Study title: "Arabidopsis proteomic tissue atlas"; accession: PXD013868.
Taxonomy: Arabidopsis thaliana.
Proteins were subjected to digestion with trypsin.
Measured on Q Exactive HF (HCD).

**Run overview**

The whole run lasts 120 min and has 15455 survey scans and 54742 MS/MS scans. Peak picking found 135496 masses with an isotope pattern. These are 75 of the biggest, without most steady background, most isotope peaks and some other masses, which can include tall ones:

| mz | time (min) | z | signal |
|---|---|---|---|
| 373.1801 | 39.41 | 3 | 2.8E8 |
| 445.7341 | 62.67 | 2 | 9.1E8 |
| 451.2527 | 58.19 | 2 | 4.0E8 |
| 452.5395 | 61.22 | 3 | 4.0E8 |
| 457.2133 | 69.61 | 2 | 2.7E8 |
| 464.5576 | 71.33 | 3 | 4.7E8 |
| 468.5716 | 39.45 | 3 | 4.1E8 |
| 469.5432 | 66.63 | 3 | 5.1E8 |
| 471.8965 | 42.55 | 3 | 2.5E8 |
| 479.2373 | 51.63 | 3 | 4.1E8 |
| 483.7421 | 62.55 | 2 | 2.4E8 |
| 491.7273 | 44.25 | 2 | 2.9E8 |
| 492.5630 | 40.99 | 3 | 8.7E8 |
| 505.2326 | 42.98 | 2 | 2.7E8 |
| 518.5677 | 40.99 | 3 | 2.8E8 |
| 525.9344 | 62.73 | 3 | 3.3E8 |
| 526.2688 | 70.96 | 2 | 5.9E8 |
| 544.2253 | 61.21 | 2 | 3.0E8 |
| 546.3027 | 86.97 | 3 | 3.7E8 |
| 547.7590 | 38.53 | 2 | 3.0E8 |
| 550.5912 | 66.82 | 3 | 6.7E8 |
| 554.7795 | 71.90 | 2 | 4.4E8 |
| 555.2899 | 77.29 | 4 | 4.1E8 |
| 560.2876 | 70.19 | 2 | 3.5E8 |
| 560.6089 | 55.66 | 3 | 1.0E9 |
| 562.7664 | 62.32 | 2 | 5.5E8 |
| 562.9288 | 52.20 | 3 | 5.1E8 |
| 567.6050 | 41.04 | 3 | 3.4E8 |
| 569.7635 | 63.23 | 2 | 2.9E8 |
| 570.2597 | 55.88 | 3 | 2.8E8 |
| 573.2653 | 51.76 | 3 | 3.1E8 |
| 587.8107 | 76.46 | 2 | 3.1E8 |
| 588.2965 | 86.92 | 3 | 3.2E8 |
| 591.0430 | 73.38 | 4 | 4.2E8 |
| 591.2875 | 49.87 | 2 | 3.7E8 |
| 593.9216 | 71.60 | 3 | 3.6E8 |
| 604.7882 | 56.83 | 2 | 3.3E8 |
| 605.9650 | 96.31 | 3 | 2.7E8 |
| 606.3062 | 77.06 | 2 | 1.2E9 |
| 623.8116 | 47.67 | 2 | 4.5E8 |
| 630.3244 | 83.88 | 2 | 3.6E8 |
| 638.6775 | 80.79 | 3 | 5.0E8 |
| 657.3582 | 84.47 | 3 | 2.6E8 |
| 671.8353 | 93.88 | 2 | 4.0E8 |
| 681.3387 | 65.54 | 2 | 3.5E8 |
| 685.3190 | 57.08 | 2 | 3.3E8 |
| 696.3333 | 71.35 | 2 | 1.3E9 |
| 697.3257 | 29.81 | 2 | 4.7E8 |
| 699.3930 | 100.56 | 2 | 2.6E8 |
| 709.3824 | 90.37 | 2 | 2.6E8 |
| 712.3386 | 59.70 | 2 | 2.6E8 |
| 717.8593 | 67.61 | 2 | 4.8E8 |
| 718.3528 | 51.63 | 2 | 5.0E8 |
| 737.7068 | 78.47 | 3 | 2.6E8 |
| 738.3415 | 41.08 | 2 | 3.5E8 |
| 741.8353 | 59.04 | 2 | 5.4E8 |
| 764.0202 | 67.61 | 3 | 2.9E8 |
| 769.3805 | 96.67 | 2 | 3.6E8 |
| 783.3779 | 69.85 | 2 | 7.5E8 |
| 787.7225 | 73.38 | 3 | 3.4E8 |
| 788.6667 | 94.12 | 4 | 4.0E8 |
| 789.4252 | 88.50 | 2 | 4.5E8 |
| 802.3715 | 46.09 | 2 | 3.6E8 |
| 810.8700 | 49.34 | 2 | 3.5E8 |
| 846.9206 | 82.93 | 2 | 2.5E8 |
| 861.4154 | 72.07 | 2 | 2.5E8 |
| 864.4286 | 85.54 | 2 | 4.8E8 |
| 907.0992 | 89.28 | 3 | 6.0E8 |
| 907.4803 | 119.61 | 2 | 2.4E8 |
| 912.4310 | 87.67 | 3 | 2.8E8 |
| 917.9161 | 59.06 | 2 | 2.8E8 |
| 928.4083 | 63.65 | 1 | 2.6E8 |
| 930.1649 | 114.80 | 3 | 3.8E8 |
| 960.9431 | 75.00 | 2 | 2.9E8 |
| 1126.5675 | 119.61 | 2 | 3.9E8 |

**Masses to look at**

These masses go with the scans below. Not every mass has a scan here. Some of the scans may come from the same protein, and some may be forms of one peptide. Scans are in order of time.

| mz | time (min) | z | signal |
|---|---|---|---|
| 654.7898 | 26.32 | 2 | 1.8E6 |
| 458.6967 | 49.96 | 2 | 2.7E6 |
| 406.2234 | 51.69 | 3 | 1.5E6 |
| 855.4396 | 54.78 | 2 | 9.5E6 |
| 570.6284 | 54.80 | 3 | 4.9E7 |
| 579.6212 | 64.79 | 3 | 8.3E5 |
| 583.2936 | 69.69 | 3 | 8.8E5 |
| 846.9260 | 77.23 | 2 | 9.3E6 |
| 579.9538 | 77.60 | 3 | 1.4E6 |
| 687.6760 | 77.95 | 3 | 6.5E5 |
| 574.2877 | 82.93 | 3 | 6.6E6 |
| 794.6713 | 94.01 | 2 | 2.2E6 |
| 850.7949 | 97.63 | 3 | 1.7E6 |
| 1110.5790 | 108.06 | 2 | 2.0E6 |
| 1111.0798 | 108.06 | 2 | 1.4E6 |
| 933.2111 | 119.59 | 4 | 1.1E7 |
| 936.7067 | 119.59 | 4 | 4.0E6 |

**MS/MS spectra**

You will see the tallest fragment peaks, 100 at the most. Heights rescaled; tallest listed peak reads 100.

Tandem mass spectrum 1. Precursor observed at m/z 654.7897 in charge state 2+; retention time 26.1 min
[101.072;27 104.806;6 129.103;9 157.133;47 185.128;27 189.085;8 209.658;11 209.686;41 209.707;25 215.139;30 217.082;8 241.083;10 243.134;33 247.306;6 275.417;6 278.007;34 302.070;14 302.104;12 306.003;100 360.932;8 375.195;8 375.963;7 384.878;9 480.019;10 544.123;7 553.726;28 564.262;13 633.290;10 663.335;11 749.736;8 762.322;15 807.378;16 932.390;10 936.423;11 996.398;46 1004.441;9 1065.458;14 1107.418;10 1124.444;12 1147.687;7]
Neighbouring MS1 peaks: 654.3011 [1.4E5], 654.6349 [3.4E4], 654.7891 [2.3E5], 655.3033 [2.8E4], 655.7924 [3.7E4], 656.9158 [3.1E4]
Assigned peaks:
375.195	y(3) +AER
633.290	y(5) +EE
762.322	y(6) +E
996.398	y(8) +SM[Oxidation]
1124.444	y(9) +Q
185.128	b(2) +AL
932.390	y(8)-CH4SO
1107.418	y(9)-NH3
553.726	y(9)-H2O(2+)
157.133	a(2)
101.072	immonium Q
Interpretation: ALQSM[Oxidation]EEEAER (99%)
From: Nuclear pore complex protein NUP62 (NUP62, Q8L7F7)

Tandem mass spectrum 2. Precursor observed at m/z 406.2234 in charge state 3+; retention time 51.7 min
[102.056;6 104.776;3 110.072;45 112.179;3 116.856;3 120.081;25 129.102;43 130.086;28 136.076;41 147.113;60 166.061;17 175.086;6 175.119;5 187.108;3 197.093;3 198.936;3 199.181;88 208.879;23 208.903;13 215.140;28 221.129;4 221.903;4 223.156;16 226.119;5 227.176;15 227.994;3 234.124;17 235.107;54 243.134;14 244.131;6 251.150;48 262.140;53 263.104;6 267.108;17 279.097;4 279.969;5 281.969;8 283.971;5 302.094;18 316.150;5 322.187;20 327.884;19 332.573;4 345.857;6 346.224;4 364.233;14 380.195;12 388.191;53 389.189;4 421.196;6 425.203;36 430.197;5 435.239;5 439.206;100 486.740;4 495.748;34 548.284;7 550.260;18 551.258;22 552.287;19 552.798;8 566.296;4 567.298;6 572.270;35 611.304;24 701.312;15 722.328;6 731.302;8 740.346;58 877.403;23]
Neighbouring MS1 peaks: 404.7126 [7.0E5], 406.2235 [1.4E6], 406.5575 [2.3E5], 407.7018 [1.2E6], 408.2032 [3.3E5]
Assigned peaks:
147.113	y(1) +K
262.140	y(2) +D
425.203	y(3) +Y
611.304	y(5) +SV
740.346	y(6) +E
877.403	y(7) +H
439.206	y(7)(2+)
495.748	y(8)(2+) +L
552.287	y(9)(2+) +L
227.176	b(2) +LL
129.102	y(1)-H2O
130.086	y(1)-NH3
244.131	y(2)-H2O
430.197	y(7)-H2O(2+)
486.740	y(8)-H2O(2+)
199.181	a(2)
187.108	int. SV
223.156	int. LH-CO
251.150	int. LH
267.108	int. HE
279.097	int. YD
316.150	int. ESV
364.233	int. LLH
380.195	int. LHE
102.056	immonium E
110.072	immonium H
136.076	immonium Y
Interpretation: LLLHESVYDK (99%)
From: Aldehyde dehydrogenase family 7 member B4 (ALDH7B4, Q9SYG7)

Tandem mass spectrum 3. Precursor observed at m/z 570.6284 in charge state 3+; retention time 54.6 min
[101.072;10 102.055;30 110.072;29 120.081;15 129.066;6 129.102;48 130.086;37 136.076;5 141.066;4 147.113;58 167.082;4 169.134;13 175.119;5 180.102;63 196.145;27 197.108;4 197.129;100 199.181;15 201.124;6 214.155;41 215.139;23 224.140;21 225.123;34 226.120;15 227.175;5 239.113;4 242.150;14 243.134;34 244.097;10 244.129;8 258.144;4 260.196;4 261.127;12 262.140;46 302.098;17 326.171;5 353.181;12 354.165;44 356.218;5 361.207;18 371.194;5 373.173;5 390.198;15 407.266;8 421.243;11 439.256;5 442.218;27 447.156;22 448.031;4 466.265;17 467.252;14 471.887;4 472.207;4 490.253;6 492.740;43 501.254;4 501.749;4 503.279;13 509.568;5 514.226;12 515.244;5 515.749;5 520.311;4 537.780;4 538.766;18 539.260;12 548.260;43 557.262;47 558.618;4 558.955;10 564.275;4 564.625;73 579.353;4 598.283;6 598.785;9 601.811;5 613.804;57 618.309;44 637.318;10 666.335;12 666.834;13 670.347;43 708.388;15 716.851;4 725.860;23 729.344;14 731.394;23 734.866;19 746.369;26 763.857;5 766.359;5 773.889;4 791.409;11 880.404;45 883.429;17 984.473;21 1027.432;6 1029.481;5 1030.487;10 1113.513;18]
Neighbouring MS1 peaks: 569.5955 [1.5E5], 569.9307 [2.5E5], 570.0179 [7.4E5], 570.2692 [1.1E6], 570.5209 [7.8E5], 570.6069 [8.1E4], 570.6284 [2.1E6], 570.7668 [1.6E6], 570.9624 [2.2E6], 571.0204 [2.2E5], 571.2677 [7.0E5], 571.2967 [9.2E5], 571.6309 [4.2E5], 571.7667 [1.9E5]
Assigned peaks:
147.113	y(1) +K
262.140	y(2) +D
361.207	y(3) +V
490.253	y(4) +E
618.309	y(5) +Q
746.369	y(6) +Q
883.429	y(7) +H
442.218	y(7)(2+)
984.473	y(8) +T
492.740	y(8)(2+)
1113.513	y(9) +E
557.262	y(9)(2+)
613.804	y(10)(2+) +I
670.347	y(11)(2+) +L
734.866	y(12)(2+) +E
791.409	y(13)(2+) +L
242.150	b(2) +QL
371.194	b(3) +E
129.102	y(1)-H2O
130.086	y(1)-NH3
244.129	y(2)-H2O
729.344	y(6)-NH3
548.260	y(9)-H2O(2+)
725.860	y(12)-H2O(2+)
224.140	b(2)-H2O
225.123	b(2)-NH3
353.181	b(3)-H2O
354.165	b(3)-NH3
466.265	b(4)-H2O
467.252	b(4)-NH3
579.353	b(5)-H2O
708.388	b(6)-H2O
537.780	b(9)-H2O(2+)
601.811	b(10)-H2O(2+)
666.335	b(11)-H2O(2+)
101.072	a(1)
214.155	a(2)
564.625	precursor-H2O(3+)
199.181	int. LI-CO
215.139	int. LE-CO
227.175	int. LI
239.113	int. TH
243.134	int. LE
356.218	int. LEL
472.207	int. QEVD
102.055	immonium E
110.072	immonium H
666.834	b(11)-H2O(2+) 13C
Interpretation: QLELIETHQQEVDK (99%)
From: Nuclear pore complex protein NUP62 (NUP62, Q8L7F7)
Another precursor seems to contribute: LM[Oxidation]NEDDFIK [z=2] - y(2) 260.196, b(2) 261.127, y(3) 407.266, y(5) 637.318, y(6) 766.359, y(7) 880.404

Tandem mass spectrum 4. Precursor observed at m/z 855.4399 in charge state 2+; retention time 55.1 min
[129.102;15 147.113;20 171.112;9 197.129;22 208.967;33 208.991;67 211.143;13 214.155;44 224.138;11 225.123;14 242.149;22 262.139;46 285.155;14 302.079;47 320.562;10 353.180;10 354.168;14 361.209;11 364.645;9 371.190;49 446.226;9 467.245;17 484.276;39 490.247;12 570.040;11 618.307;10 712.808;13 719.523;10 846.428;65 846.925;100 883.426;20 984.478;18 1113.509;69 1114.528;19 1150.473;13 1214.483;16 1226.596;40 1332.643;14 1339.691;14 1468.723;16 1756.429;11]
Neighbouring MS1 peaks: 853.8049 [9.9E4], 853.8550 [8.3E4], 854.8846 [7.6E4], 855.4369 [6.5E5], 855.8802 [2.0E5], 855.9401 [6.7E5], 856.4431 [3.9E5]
Same neutral mass as scan 3, in a different charge state. Recurring here: scan 3's y(1), y(2), y(3), y(4), y(5), y(7), y(8) and y(9).
Assigned peaks:
147.113	y(1) +K
262.139	y(2) +D
361.209	y(3) +V
490.247	y(4) +E
618.307	y(5) +Q
883.426	y(7) +HQ
984.478	y(8) +T
1113.509	y(9) +E
1226.596	y(10) +I
1339.691	y(11) +L
1468.723	y(12) +E
242.149	b(2) +QL
371.190	b(3) +E
484.276	b(4) +L
129.102	y(1)-H2O
224.138	b(2)-H2O
225.123	b(2)-NH3
353.180	b(3)-H2O
354.168	b(3)-NH3
467.245	b(4)-NH3
1332.643	b(11)-NH3
214.155	a(2)
846.428	precursor-H2O(2+)
846.925	precursor-NH3(2+)
Interpretation: QLELIETHQQEVDK (99%)
From: Nuclear pore complex protein NUP62 (NUP62, Q8L7F7)

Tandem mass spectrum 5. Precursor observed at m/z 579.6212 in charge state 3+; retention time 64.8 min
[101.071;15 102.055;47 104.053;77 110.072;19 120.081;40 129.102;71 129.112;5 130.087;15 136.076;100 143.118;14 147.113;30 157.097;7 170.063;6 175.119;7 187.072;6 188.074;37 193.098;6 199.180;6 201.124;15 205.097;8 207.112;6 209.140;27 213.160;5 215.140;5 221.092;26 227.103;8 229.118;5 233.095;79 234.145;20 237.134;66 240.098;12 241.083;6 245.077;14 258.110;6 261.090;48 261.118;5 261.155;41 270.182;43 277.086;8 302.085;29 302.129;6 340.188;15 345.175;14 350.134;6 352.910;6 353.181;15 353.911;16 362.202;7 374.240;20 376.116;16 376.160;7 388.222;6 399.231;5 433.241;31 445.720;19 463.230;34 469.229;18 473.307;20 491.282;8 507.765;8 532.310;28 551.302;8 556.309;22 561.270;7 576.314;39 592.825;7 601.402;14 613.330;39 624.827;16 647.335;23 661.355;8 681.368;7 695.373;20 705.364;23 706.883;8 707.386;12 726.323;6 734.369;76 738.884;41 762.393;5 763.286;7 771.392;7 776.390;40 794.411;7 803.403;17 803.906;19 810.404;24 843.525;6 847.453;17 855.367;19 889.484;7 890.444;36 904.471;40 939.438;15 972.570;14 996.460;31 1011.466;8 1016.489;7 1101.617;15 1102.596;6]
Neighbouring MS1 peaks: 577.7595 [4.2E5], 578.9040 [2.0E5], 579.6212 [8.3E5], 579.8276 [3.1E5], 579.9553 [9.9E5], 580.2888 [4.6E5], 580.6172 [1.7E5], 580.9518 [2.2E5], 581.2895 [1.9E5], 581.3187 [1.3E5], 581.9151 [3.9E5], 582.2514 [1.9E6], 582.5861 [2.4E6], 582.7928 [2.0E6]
Assigned peaks:
147.113	y(1) +K
261.155	y(2) +N
374.240	y(3) +I
473.307	y(4) +V
601.402	y(5) +K
843.525	y(7) +EI
972.570	y(8) +E
1101.617	y(9) +E
624.827	y(10)(2+) +M[Oxidation]
681.368	y(11)(2+) +L
738.884	y(12)(2+) +D
803.403	y(13)(2+) +E
261.090	b(2) +ME
376.116	b(3) +D
129.102	y(1)-H2O
130.087	y(1)-NH3
592.825	y(10)-CH4SO(2+)
706.883	y(12)-CH4SO(2+)
233.095	a(2)
102.055	immonium E
104.053	immonium M
707.386	y(12)-CH4SO(2+) 13C
803.906	y(13)(2+) 13C
Interpretation: MEDLM[Oxidation]EEEIKVINK (99%)
From: GMP synthase [glutamine-hydrolyzing] (At1g63660, Q9CAD1)
Another precursor seems to contribute: HVPEIEQGLSDVAQSK [z=3] - y(2) 234.145, b(2) 237.134, y(3) 362.202, y(4) 433.241, b(4) 463.230, y(5) 532.310, b(5) 576.314, y(6) 647.335, y(7) 734.369, y(8) 847.453, y(9) 904.471

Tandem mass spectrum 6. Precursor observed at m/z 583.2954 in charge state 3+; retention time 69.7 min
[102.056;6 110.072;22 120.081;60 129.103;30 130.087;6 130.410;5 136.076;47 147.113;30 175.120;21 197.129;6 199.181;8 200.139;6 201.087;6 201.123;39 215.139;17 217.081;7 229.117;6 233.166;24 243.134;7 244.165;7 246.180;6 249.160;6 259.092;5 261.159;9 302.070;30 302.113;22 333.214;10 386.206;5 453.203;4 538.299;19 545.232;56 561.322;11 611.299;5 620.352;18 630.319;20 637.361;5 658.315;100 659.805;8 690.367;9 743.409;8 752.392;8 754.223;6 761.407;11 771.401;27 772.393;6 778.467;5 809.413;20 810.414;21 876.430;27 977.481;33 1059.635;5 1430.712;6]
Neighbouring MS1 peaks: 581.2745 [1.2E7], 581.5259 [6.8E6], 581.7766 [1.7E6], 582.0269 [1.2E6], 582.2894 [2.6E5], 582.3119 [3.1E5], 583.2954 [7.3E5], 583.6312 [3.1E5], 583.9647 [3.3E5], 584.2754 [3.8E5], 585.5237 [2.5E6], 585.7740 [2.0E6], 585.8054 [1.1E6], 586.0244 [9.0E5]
Assigned peaks:
147.113	y(1) +K
246.180	y(2) +V
333.214	y(3) +S
561.322	y(5) +ID
690.367	y(6) +E
761.407	y(7) +A
876.430	y(8) +D
977.481	y(9) +T
545.232	b(5)
658.315	b(6) +L
771.401	b(7) +L
386.206	b(7)(2+)
129.103	y(1)-H2O
130.087	y(1)-NH3
630.319	a(6)
743.409	a(7)
102.056	immonium E
Interpretation: RDDSALLTDAEIDSVK (99%)
From: ABC transporter D family member 1 (ABCD1, Q94FB9)

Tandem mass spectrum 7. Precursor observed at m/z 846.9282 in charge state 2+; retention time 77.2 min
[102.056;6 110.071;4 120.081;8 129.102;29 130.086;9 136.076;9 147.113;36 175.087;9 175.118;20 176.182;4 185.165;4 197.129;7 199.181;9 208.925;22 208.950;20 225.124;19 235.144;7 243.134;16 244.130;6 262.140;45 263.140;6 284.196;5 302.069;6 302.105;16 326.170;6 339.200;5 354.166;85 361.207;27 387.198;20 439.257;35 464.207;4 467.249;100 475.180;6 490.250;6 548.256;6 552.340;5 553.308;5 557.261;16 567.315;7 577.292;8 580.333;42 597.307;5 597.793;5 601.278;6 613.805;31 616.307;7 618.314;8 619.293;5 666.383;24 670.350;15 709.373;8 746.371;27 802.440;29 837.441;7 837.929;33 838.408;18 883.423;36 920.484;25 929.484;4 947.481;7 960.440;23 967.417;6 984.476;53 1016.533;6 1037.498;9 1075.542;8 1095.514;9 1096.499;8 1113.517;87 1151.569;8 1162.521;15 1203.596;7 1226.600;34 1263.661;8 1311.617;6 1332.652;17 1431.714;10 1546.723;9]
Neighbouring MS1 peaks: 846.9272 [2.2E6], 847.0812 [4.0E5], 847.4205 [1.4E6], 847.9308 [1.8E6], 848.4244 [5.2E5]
Relative to scan 3, the neutral mass is about 17.02 Da lighter. Recurring here: scan 3's y(5), y(6), y(7), y(8), y(9), y(9)(2+), y(10)(2+) and y(11)(2+). Shifted by that mass: that scan's b(2) to 225.124, b(3) to 354.166.
Assigned peaks:
147.113	y(1) +K
262.140	y(2) +D
361.207	y(3) +V
490.250	y(4) +E
618.314	y(5) +Q
746.371	y(6) +Q
883.423	y(7) +H
984.476	y(8) +T
1113.517	y(9) +E
557.261	y(9)(2+)
1226.600	y(10) +I
613.805	y(10)(2+)
670.350	y(11)(2+) +L
225.124	b(2) +[Gln->pyro-Glu]-QL
354.166	b(3) +E
467.249	b(4) +L
580.333	b(5) +I
709.373	b(6) +E
947.481	b(8) +TH
1075.542	b(9) +Q
1203.596	b(10) +Q
1332.652	b(11) +E
1431.714	b(12) +V
1546.723	b(13) +D
129.102	y(1)-H2O
130.086	y(1)-NH3
244.130	y(2)-H2O
601.278	y(5)-NH3
1095.514	y(9)-H2O
1096.499	y(9)-NH3
548.256	y(9)-H2O(2+)
929.484	b(8)-H2O
197.129	a(2)
326.170	a(3)
439.257	a(4)
552.340	a(5)
837.929	precursor-H2O(2+)
838.408	precursor-NH3(2+)
243.134	int. LE
102.056	immonium E
110.071	immonium H
Interpretation: [Gln->pyro-Glu]-QLELIETHQQEVDK (99%)
From: Nuclear pore complex protein NUP62 (NUP62, Q8L7F7)

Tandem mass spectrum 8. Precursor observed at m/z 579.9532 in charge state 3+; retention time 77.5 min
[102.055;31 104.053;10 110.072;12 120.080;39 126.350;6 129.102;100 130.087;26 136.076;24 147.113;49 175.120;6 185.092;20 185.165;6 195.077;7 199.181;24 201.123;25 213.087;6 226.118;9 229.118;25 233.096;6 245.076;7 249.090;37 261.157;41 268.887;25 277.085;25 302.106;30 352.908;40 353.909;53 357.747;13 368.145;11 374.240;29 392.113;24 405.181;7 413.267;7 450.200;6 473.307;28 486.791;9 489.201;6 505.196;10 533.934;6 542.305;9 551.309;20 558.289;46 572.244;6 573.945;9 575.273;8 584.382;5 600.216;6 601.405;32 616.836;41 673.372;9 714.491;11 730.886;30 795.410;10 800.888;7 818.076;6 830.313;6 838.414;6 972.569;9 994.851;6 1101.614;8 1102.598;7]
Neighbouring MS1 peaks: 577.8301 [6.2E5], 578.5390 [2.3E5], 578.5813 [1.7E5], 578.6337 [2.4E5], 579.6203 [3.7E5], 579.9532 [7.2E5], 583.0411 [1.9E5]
Assigned peaks:
147.113	y(1) +K
261.157	y(2) +N
374.240	y(3) +I
473.307	y(4) +V
601.405	y(5) +K
714.491	y(6) +I
357.747	y(6)(2+)
972.569	y(8) +EE
486.791	y(8)(2+)
1101.614	y(9) +E
551.309	y(9)(2+)
616.836	y(10)(2+) +M
673.372	y(11)(2+) +L
730.886	y(12)(2+) +D
795.410	y(13)(2+) +E
277.085	b(2) +M[Oxidation]E
392.113	b(3) +D
505.196	b(4) +L
129.102	y(1)-H2O
130.087	y(1)-NH3
584.382	y(5)-NH3
413.267	y(7)-H2O(2+)
542.305	y(9)-H2O(2+)
213.087	b(2)-CH4SO
249.090	a(2)
558.289	precursor-CH4SO(3+)
573.945	precursor-NH3(3+)
201.123	int. DL-CO
229.118	int. DL
245.076	int. ED
489.201	int. EDLM
102.055	immonium E
104.053	immonium M
Interpretation: M[Oxidation]EDLMEEEIKVINK picked at isotope +1 (99%)
From: GMP synthase [glutamine-hydrolyzing] (At1g63660, Q9CAD1)

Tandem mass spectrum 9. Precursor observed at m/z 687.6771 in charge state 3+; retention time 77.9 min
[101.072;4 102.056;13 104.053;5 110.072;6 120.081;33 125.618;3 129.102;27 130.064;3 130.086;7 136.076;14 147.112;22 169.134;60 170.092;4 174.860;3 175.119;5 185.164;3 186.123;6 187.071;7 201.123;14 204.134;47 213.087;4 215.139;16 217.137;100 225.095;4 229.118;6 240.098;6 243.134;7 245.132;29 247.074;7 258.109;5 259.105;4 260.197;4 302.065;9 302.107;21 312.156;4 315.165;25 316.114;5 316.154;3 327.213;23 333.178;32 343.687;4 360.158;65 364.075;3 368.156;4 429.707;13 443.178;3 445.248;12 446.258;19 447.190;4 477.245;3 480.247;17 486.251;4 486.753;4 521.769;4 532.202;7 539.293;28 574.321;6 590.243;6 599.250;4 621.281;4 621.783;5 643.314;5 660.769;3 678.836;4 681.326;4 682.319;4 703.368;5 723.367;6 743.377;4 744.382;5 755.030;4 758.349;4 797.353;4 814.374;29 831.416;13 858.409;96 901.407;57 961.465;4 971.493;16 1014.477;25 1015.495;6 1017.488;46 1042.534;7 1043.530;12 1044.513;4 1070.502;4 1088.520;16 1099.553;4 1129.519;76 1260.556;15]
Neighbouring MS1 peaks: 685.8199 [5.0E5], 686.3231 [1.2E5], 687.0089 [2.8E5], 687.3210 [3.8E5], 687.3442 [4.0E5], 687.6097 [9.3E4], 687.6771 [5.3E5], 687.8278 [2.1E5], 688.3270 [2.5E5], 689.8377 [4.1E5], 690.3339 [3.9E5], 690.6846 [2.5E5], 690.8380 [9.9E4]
Assigned peaks:
147.112	y(1) +K
204.134	y(2) +G
333.178	y(3) +E
446.258	y(4) +L
574.321	y(5) +Q
831.416	y(7) +EQ
1017.488	y(9) +GE
1088.520	y(10) +A
327.213	b(3) +RVA
539.293	b(5) +PD
343.687	b(6)(2+) +F
743.377	b(7) +G
858.409	b(8) +D
429.707	b(8)(2+)
971.493	b(9) +L
486.251	b(9)(2+)
1042.534	b(10) +A
521.769	b(10)(2+)
1099.553	b(11) +G
129.102	y(1)-H2O
130.086	y(1)-NH3
186.123	y(2)-H2O
315.165	y(3)-H2O
316.154	y(3)-NH3
1070.502	y(10)-H2O
120.081	b(2)-NH3(2+)
477.245	b(9)-H2O(2+)
681.326	precursor-NH3(3+)
240.098	int. AGE-H2O
258.109	int. AGE
316.114	int. GEE
360.158	int. PDF
532.202	int. PDFGD
101.072	immonium Q
102.056	immonium E
486.753	b(9)(2+) 13C
744.382	b(7) 13C
1043.530	b(10) 13C
Interpretation: RVAPDFGDLAGEEQQLEGK picked at isotope +2 (98%)
From: ABC transporter D family member 1 (ABCD1, Q94FB9)

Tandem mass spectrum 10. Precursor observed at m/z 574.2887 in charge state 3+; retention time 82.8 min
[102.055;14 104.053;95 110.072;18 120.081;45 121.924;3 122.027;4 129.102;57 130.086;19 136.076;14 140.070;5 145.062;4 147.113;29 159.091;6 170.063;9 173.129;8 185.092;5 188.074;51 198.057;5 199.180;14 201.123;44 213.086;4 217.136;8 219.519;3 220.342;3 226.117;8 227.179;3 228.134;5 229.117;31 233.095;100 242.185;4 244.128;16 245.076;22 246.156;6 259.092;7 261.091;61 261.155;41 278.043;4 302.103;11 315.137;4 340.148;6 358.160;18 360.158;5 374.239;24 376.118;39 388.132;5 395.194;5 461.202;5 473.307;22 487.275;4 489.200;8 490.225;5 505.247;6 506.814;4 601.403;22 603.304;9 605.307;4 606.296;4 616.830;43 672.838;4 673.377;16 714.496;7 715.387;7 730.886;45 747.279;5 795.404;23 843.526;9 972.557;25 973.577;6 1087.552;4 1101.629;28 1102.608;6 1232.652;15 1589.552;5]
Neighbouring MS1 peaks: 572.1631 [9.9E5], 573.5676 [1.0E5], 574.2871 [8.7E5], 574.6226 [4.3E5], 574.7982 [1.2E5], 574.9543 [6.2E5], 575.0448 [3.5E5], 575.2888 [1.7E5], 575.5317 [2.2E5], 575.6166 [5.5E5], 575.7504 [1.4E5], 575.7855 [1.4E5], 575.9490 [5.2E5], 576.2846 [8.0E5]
Against scan 5, this peptide measures about 16.00 Da lighter. The peaks in common include that scan's b(2), b(3), y(1), y(2), y(3), y(4), y(5) and y(7). Moved by the same mass, divided by the ion's charge: that scan's y(10)(2+) to 616.830, y(11)(2+) to 673.377, y(12)(2+) to 730.886, y(13)(2+) to 795.404.
Assigned peaks:
147.113	y(1) +K
261.155	y(2) +N
374.239	y(3) +I
473.307	y(4) +V
601.403	y(5) +K
714.496	y(6) +I
843.526	y(7) +E
1232.652	y(10) +MEE
616.830	y(10)(2+)
673.377	y(11)(2+) +L
730.886	y(12)(2+) +D
795.404	y(13)(2+) +E
261.091	b(2) +ME
376.118	b(3) +D
489.200	b(4) +L
129.102	y(1)-H2O
130.086	y(1)-NH3
244.128	y(2)-NH3
233.095	a(2)
201.123	int. DL-CO
228.134	int. IN
229.117	int. DL
242.185	int. IK
245.076	int. ED
259.092	int. EE
340.148	int. EDL-H2O
358.160	int. EDL
360.158	int. DLM
388.132	int. EEE
102.055	immonium E
104.053	immonium M
Interpretation: MEDLMEEEIKVINK (99%)
From: GMP synthase [glutamine-hydrolyzing] (At1g63660, Q9CAD1)

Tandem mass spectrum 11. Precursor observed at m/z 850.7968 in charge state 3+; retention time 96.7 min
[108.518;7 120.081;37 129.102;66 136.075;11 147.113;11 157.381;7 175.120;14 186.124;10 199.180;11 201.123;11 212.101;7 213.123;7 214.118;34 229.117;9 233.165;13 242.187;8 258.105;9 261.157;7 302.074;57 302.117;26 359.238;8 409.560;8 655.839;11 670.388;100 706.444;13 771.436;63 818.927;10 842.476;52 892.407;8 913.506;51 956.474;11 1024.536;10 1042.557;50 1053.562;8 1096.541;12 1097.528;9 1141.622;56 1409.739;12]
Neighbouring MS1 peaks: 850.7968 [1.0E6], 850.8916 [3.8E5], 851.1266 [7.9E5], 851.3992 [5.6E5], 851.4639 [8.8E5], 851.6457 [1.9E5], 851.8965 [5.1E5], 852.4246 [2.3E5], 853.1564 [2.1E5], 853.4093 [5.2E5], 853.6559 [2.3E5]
Assigned peaks:
175.120	y(1) +R
359.238	y(3) +AI
670.388	y(6) +PVD
771.436	y(7) +T
842.476	y(8) +A
913.506	y(9) +A
1042.557	y(10) +E
1141.622	y(11) +V
655.839	b(11)(2+)
1409.739	b(12) +V
1024.536	y(10)-H2O
199.180	a(2)
201.123	int. VE-CO
229.117	int. VE
242.187	int. LK
Interpretation: ILKEPETLEEQVVEAATPVDAIR (90%)
From: DNA-directed RNA polymerase III subunit RPC3 (T2J13.160, Q9SMT8)

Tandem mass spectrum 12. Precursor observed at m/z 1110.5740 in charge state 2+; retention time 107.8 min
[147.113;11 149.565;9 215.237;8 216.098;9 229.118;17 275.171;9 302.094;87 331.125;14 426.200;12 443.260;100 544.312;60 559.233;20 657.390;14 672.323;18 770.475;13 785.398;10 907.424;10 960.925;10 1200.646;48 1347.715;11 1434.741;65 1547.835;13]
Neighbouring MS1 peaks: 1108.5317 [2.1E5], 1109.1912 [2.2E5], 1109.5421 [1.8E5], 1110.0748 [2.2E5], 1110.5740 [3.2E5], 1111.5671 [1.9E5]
Assigned peaks:
147.113	y(1) +K
275.171	y(2) +Q
443.260	y(4) +PA
544.312	y(5) +T
657.390	y(6) +I
770.475	y(7) +I
1200.646	y(11)
1347.715	y(12) +F
1434.741	y(13) +S
1547.835	y(14) +L
229.118	b(2) +LD
559.233	b(5) +SQD
672.323	b(6) +L
785.398	b(7) +L
426.200	b(4)-H2O
216.098	int. SQ
331.125	int. DSQ
Interpretation: LDSQDLLSFSEVDIITPAQK picked at isotope +1 (99%)
From: ABC transporter D family member 1 (ABCD1, Q94FB9)

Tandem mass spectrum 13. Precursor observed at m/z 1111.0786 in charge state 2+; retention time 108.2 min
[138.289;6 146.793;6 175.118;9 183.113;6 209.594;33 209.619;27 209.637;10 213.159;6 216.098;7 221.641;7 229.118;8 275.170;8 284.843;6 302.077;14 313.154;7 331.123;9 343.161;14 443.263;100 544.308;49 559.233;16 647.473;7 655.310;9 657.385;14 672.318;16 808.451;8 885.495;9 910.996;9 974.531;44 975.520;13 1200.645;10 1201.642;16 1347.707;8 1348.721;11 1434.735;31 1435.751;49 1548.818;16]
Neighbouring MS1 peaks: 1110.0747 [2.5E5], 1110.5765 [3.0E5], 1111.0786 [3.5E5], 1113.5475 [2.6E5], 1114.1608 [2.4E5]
Assigned peaks:
275.170	y(2) +QK
443.263	y(4) +PA
544.308	y(5) +T
657.385	y(6) +I
885.495	y(8) +DI
1200.645	y(11) +SEV
1347.707	y(12) +F
1434.735	y(13) +S
229.118	b(2) +LD
559.233	b(5) +SQD
672.318	b(6) +L
216.098	int. SQ
331.123	int. DSQ
1201.642	y(11) 13C
1348.721	y(12) 13C
Interpretation: LDSQDLLSFSEVDIITPAQK picked at isotope +2 (99%)
From: ABC transporter D family member 1 (ABCD1, Q94FB9)

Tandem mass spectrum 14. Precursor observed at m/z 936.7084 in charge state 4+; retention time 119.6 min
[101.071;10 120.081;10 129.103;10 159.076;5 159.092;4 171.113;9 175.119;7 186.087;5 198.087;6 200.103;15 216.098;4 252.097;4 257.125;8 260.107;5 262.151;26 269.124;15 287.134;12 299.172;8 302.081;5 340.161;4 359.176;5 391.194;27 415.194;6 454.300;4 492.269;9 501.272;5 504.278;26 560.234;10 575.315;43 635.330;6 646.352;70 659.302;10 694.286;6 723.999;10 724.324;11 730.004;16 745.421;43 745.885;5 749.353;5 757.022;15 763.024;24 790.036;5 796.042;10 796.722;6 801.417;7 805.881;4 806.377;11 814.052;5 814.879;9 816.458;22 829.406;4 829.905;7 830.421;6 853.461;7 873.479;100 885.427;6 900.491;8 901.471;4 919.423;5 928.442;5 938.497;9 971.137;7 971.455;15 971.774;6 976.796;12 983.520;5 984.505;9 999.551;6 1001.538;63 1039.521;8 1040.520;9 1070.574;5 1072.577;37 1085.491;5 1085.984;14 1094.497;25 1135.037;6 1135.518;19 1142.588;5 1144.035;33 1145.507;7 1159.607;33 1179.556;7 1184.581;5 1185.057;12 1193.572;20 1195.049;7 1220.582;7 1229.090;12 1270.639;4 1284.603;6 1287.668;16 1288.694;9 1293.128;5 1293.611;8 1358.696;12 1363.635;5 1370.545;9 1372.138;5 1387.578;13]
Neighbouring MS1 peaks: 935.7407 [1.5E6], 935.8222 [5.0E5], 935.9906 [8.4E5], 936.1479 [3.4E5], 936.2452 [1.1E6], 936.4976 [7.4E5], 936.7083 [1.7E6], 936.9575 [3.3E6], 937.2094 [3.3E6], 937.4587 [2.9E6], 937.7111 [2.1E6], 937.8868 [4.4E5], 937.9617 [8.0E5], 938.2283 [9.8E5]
Assigned peaks:
175.119	y(1) +R
262.151	y(2) +S
391.194	y(3) +E
504.278	y(4) +L
575.315	y(5) +A
646.352	y(6) +A
745.421	y(7) +V
816.458	y(8) +A
873.479	y(9) +G
1001.538	y(10) +Q
501.272	y(10)(2+)
1072.577	y(11) +A
1159.607	y(12) +S
1287.668	y(13) +Q
1358.696	y(14) +A
260.107	b(2) +QM
359.176	b(3) +V
1387.578	b(12)
694.286	b(12)(2+)
814.879	b(14)(2+) +KL
1094.497	b(19)(2+)
730.004	b(19)(3+)
1144.035	b(20)(2+) +V
763.024	b(20)(3+)
1193.572	b(21)(2+) +V
796.042	b(21)(3+)
1229.090	b(22)(2+) +A
1372.138	b(25)(2+) +QSA
976.796	b(27)(3+) +QG
983.520	y(10)-H2O
984.505	y(10)-NH3
492.269	y(10)-H2O(2+)
1142.588	y(12)-NH3
1270.639	y(13)-NH3
635.330	y(13)-H2O(2+)
1370.545	b(12)-NH3
805.881	b(14)-H2O(2+)
806.377	b(14)-NH3(2+)
919.423	b(16)-NH3(2+)
1085.491	b(19)-H2O(2+)
1085.984	b(19)-NH3(2+)
1135.518	b(20)-NH3(2+)
1185.057	b(21)-NH3(2+)
1284.603	b(23)-NH3(2+)
1363.635	b(25)-NH3(2+)
101.071	a(1)
159.076	int. SA
171.113	int. AV
186.087	int. QG
198.087	int. QS-H2O
200.103	int. AQ
216.098	int. QS
257.125	int. AQG
269.124	int. AQS-H2O
287.134	int. AQS
299.172	int. VAQ
415.194	int. QSAQ
560.234	int. PEGFE
659.302	int. PEGFEV
120.081	immonium F
159.092	immonium W
Interpretation: QMVWM[Oxidation]SHGDEAVKLPEGFEVVAQSAQGAVAALESR (98%)
From: GMP synthase [glutamine-hydrolyzing] (At1g63660, Q9CAD1)

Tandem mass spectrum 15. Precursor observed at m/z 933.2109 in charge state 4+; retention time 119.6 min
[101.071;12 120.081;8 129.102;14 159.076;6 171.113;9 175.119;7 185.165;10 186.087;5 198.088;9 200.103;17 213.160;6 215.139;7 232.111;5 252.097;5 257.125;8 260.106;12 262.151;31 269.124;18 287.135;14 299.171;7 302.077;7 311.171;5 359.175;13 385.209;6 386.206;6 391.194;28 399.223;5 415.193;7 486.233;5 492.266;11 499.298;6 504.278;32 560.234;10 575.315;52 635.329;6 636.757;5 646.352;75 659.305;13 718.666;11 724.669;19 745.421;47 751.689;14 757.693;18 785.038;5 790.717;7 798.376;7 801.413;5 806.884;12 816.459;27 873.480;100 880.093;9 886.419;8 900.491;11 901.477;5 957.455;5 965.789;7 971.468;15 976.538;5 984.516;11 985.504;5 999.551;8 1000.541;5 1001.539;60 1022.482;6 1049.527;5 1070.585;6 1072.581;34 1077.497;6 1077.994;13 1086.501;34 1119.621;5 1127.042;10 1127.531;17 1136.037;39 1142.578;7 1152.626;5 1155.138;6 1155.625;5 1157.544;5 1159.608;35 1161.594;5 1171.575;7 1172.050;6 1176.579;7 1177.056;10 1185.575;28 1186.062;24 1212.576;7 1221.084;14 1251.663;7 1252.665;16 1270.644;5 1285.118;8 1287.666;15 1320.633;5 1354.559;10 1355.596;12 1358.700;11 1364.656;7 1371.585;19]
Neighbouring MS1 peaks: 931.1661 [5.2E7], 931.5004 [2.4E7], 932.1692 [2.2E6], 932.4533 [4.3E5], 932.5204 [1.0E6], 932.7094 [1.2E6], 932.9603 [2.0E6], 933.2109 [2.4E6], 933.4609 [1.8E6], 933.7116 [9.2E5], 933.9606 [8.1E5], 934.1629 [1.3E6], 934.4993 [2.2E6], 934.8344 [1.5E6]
Assigned peaks:
175.119	y(1) +R
262.151	y(2) +S
391.194	y(3) +E
504.278	y(4) +L
575.315	y(5) +A
646.352	y(6) +A
745.421	y(7) +V
816.459	y(8) +A
873.480	y(9) +G
1001.539	y(10) +Q
1072.581	y(11) +A
1159.608	y(12) +S
1287.666	y(13) +Q
1358.700	y(14) +A
260.106	b(2) +QM
359.175	b(3) +V
636.757	b(11)(2+)
1371.585	b(12) +V
806.884	b(14)(2+) +KL
1086.501	b(19)(2+)
724.669	b(19)(3+)
1136.037	b(20)(2+) +V
757.693	b(20)(3+)
1185.575	b(21)(2+) +V
790.717	b(21)(3+)
1221.084	b(22)(2+) +A
1285.118	b(23)(2+) +Q
971.468	b(27)(3+)
984.516	y(10)-NH3
492.266	y(10)-H2O(2+)
1142.578	y(12)-NH3
1270.644	y(13)-NH3
635.329	y(13)-H2O(2+)
1049.527	y(21)-H2O(2+)
1354.559	b(12)-NH3
798.376	b(14)-NH3(2+)
1077.497	b(19)-H2O(2+)
1077.994	b(19)-NH3(2+)
1127.531	b(20)-NH3(2+)
1177.056	b(21)-NH3(2+)
1212.576	b(22)-NH3(2+)
101.071	a(1)
232.111	a(2)
159.076	int. SA
171.113	int. AV
186.087	int. QG
200.103	int. AQ
257.125	int. AQG
269.124	int. AQS-H2O
287.135	int. AQS
299.171	int. VAQ
385.209	int. AALE
386.206	int. VAQS
399.223	int. EVVA
415.193	int. QSAQ
560.234	int. PEGFE
659.305	int. PEGFEV
120.081	immonium F
Interpretation: QMVWMSHGDEAVKLPEGFEVVAQSAQGAVAALESR picked at isotope +2 (99%)
From: GMP synthase [glutamine-hydrolyzing] (At1g63660, Q9CAD1)

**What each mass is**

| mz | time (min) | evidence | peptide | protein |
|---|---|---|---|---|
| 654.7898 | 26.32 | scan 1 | ALQSM[Oxidation]EEEAER | NUP62 |
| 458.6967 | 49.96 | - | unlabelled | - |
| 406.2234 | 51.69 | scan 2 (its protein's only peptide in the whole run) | LLLHESVYDK | ALDH7B4 (rests on one peptide) |
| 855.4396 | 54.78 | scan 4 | QLELIETHQQEVDK | NUP62 |
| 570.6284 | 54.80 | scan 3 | QLELIETHQQEVDK | NUP62 |
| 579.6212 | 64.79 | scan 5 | MEDLM[Oxidation]EEEIKVINK | GMP synthase [glutamine-hydrolyzing] (Q9CAD1) |
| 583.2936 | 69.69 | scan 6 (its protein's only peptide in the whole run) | RDDSALLTDAEIDSVK | ABCD1 (rests on one peptide) |
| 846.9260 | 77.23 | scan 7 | [Gln->pyro-Glu]-QLELIETHQQEVDK | NUP62 |
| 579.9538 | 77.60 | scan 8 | M[Oxidation]EDLMEEEIKVINK picked at isotope +1 | GMP synthase [glutamine-hydrolyzing] (Q9CAD1) |
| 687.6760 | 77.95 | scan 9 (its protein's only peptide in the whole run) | RVAPDFGDLAGEEQQLEGK picked at isotope +2 | ABCD1 (rests on one peptide) |
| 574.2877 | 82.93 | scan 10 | MEDLMEEEIKVINK | GMP synthase [glutamine-hydrolyzing] (Q9CAD1) |
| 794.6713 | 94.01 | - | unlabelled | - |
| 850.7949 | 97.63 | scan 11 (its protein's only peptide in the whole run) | ILKEPETLEEQVVEAATPVDAIR | T2J13.160 (rests on one peptide) |
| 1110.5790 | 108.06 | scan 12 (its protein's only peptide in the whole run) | LDSQDLLSFSEVDIITPAQK picked at isotope +1 | ABCD1 (rests on one peptide) |
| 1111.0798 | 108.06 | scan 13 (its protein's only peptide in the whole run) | LDSQDLLSFSEVDIITPAQK picked at isotope +2 | ABCD1 (rests on one peptide) |
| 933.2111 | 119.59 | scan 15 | QMVWMSHGDEAVKLPEGFEVVAQSAQGAVAALESR picked at isotope +2 | GMP synthase [glutamine-hydrolyzing] (Q9CAD1) |
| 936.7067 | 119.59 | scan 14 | QMVWM[Oxidation]SHGDEAVKLPEGFEVVAQSAQGAVAALESR | GMP synthase [glutamine-hydrolyzing] (Q9CAD1) |

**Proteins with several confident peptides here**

- Scans 1, 3, 4 and 7: 2 peptides of Nuclear pore complex protein NUP62 (NUP62, Q8L7F7). These scans cover residues 602-626 of its 739 residues.
- Scans 5, 8, 10, 14 and 15: 2 peptides of GMP synthase [glutamine-hydrolyzing] (At1g63660, Q9CAD1). These scans cover residues 136-170 and 209-222 of its 534 residues.
- Scans 6, 9, 12 and 13: 3 peptides of ABC transporter D family member 1 (ABCD1, Q94FB9). These scans cover residues 662-677, 923-941 and 1091-1110 of its 1337 residues.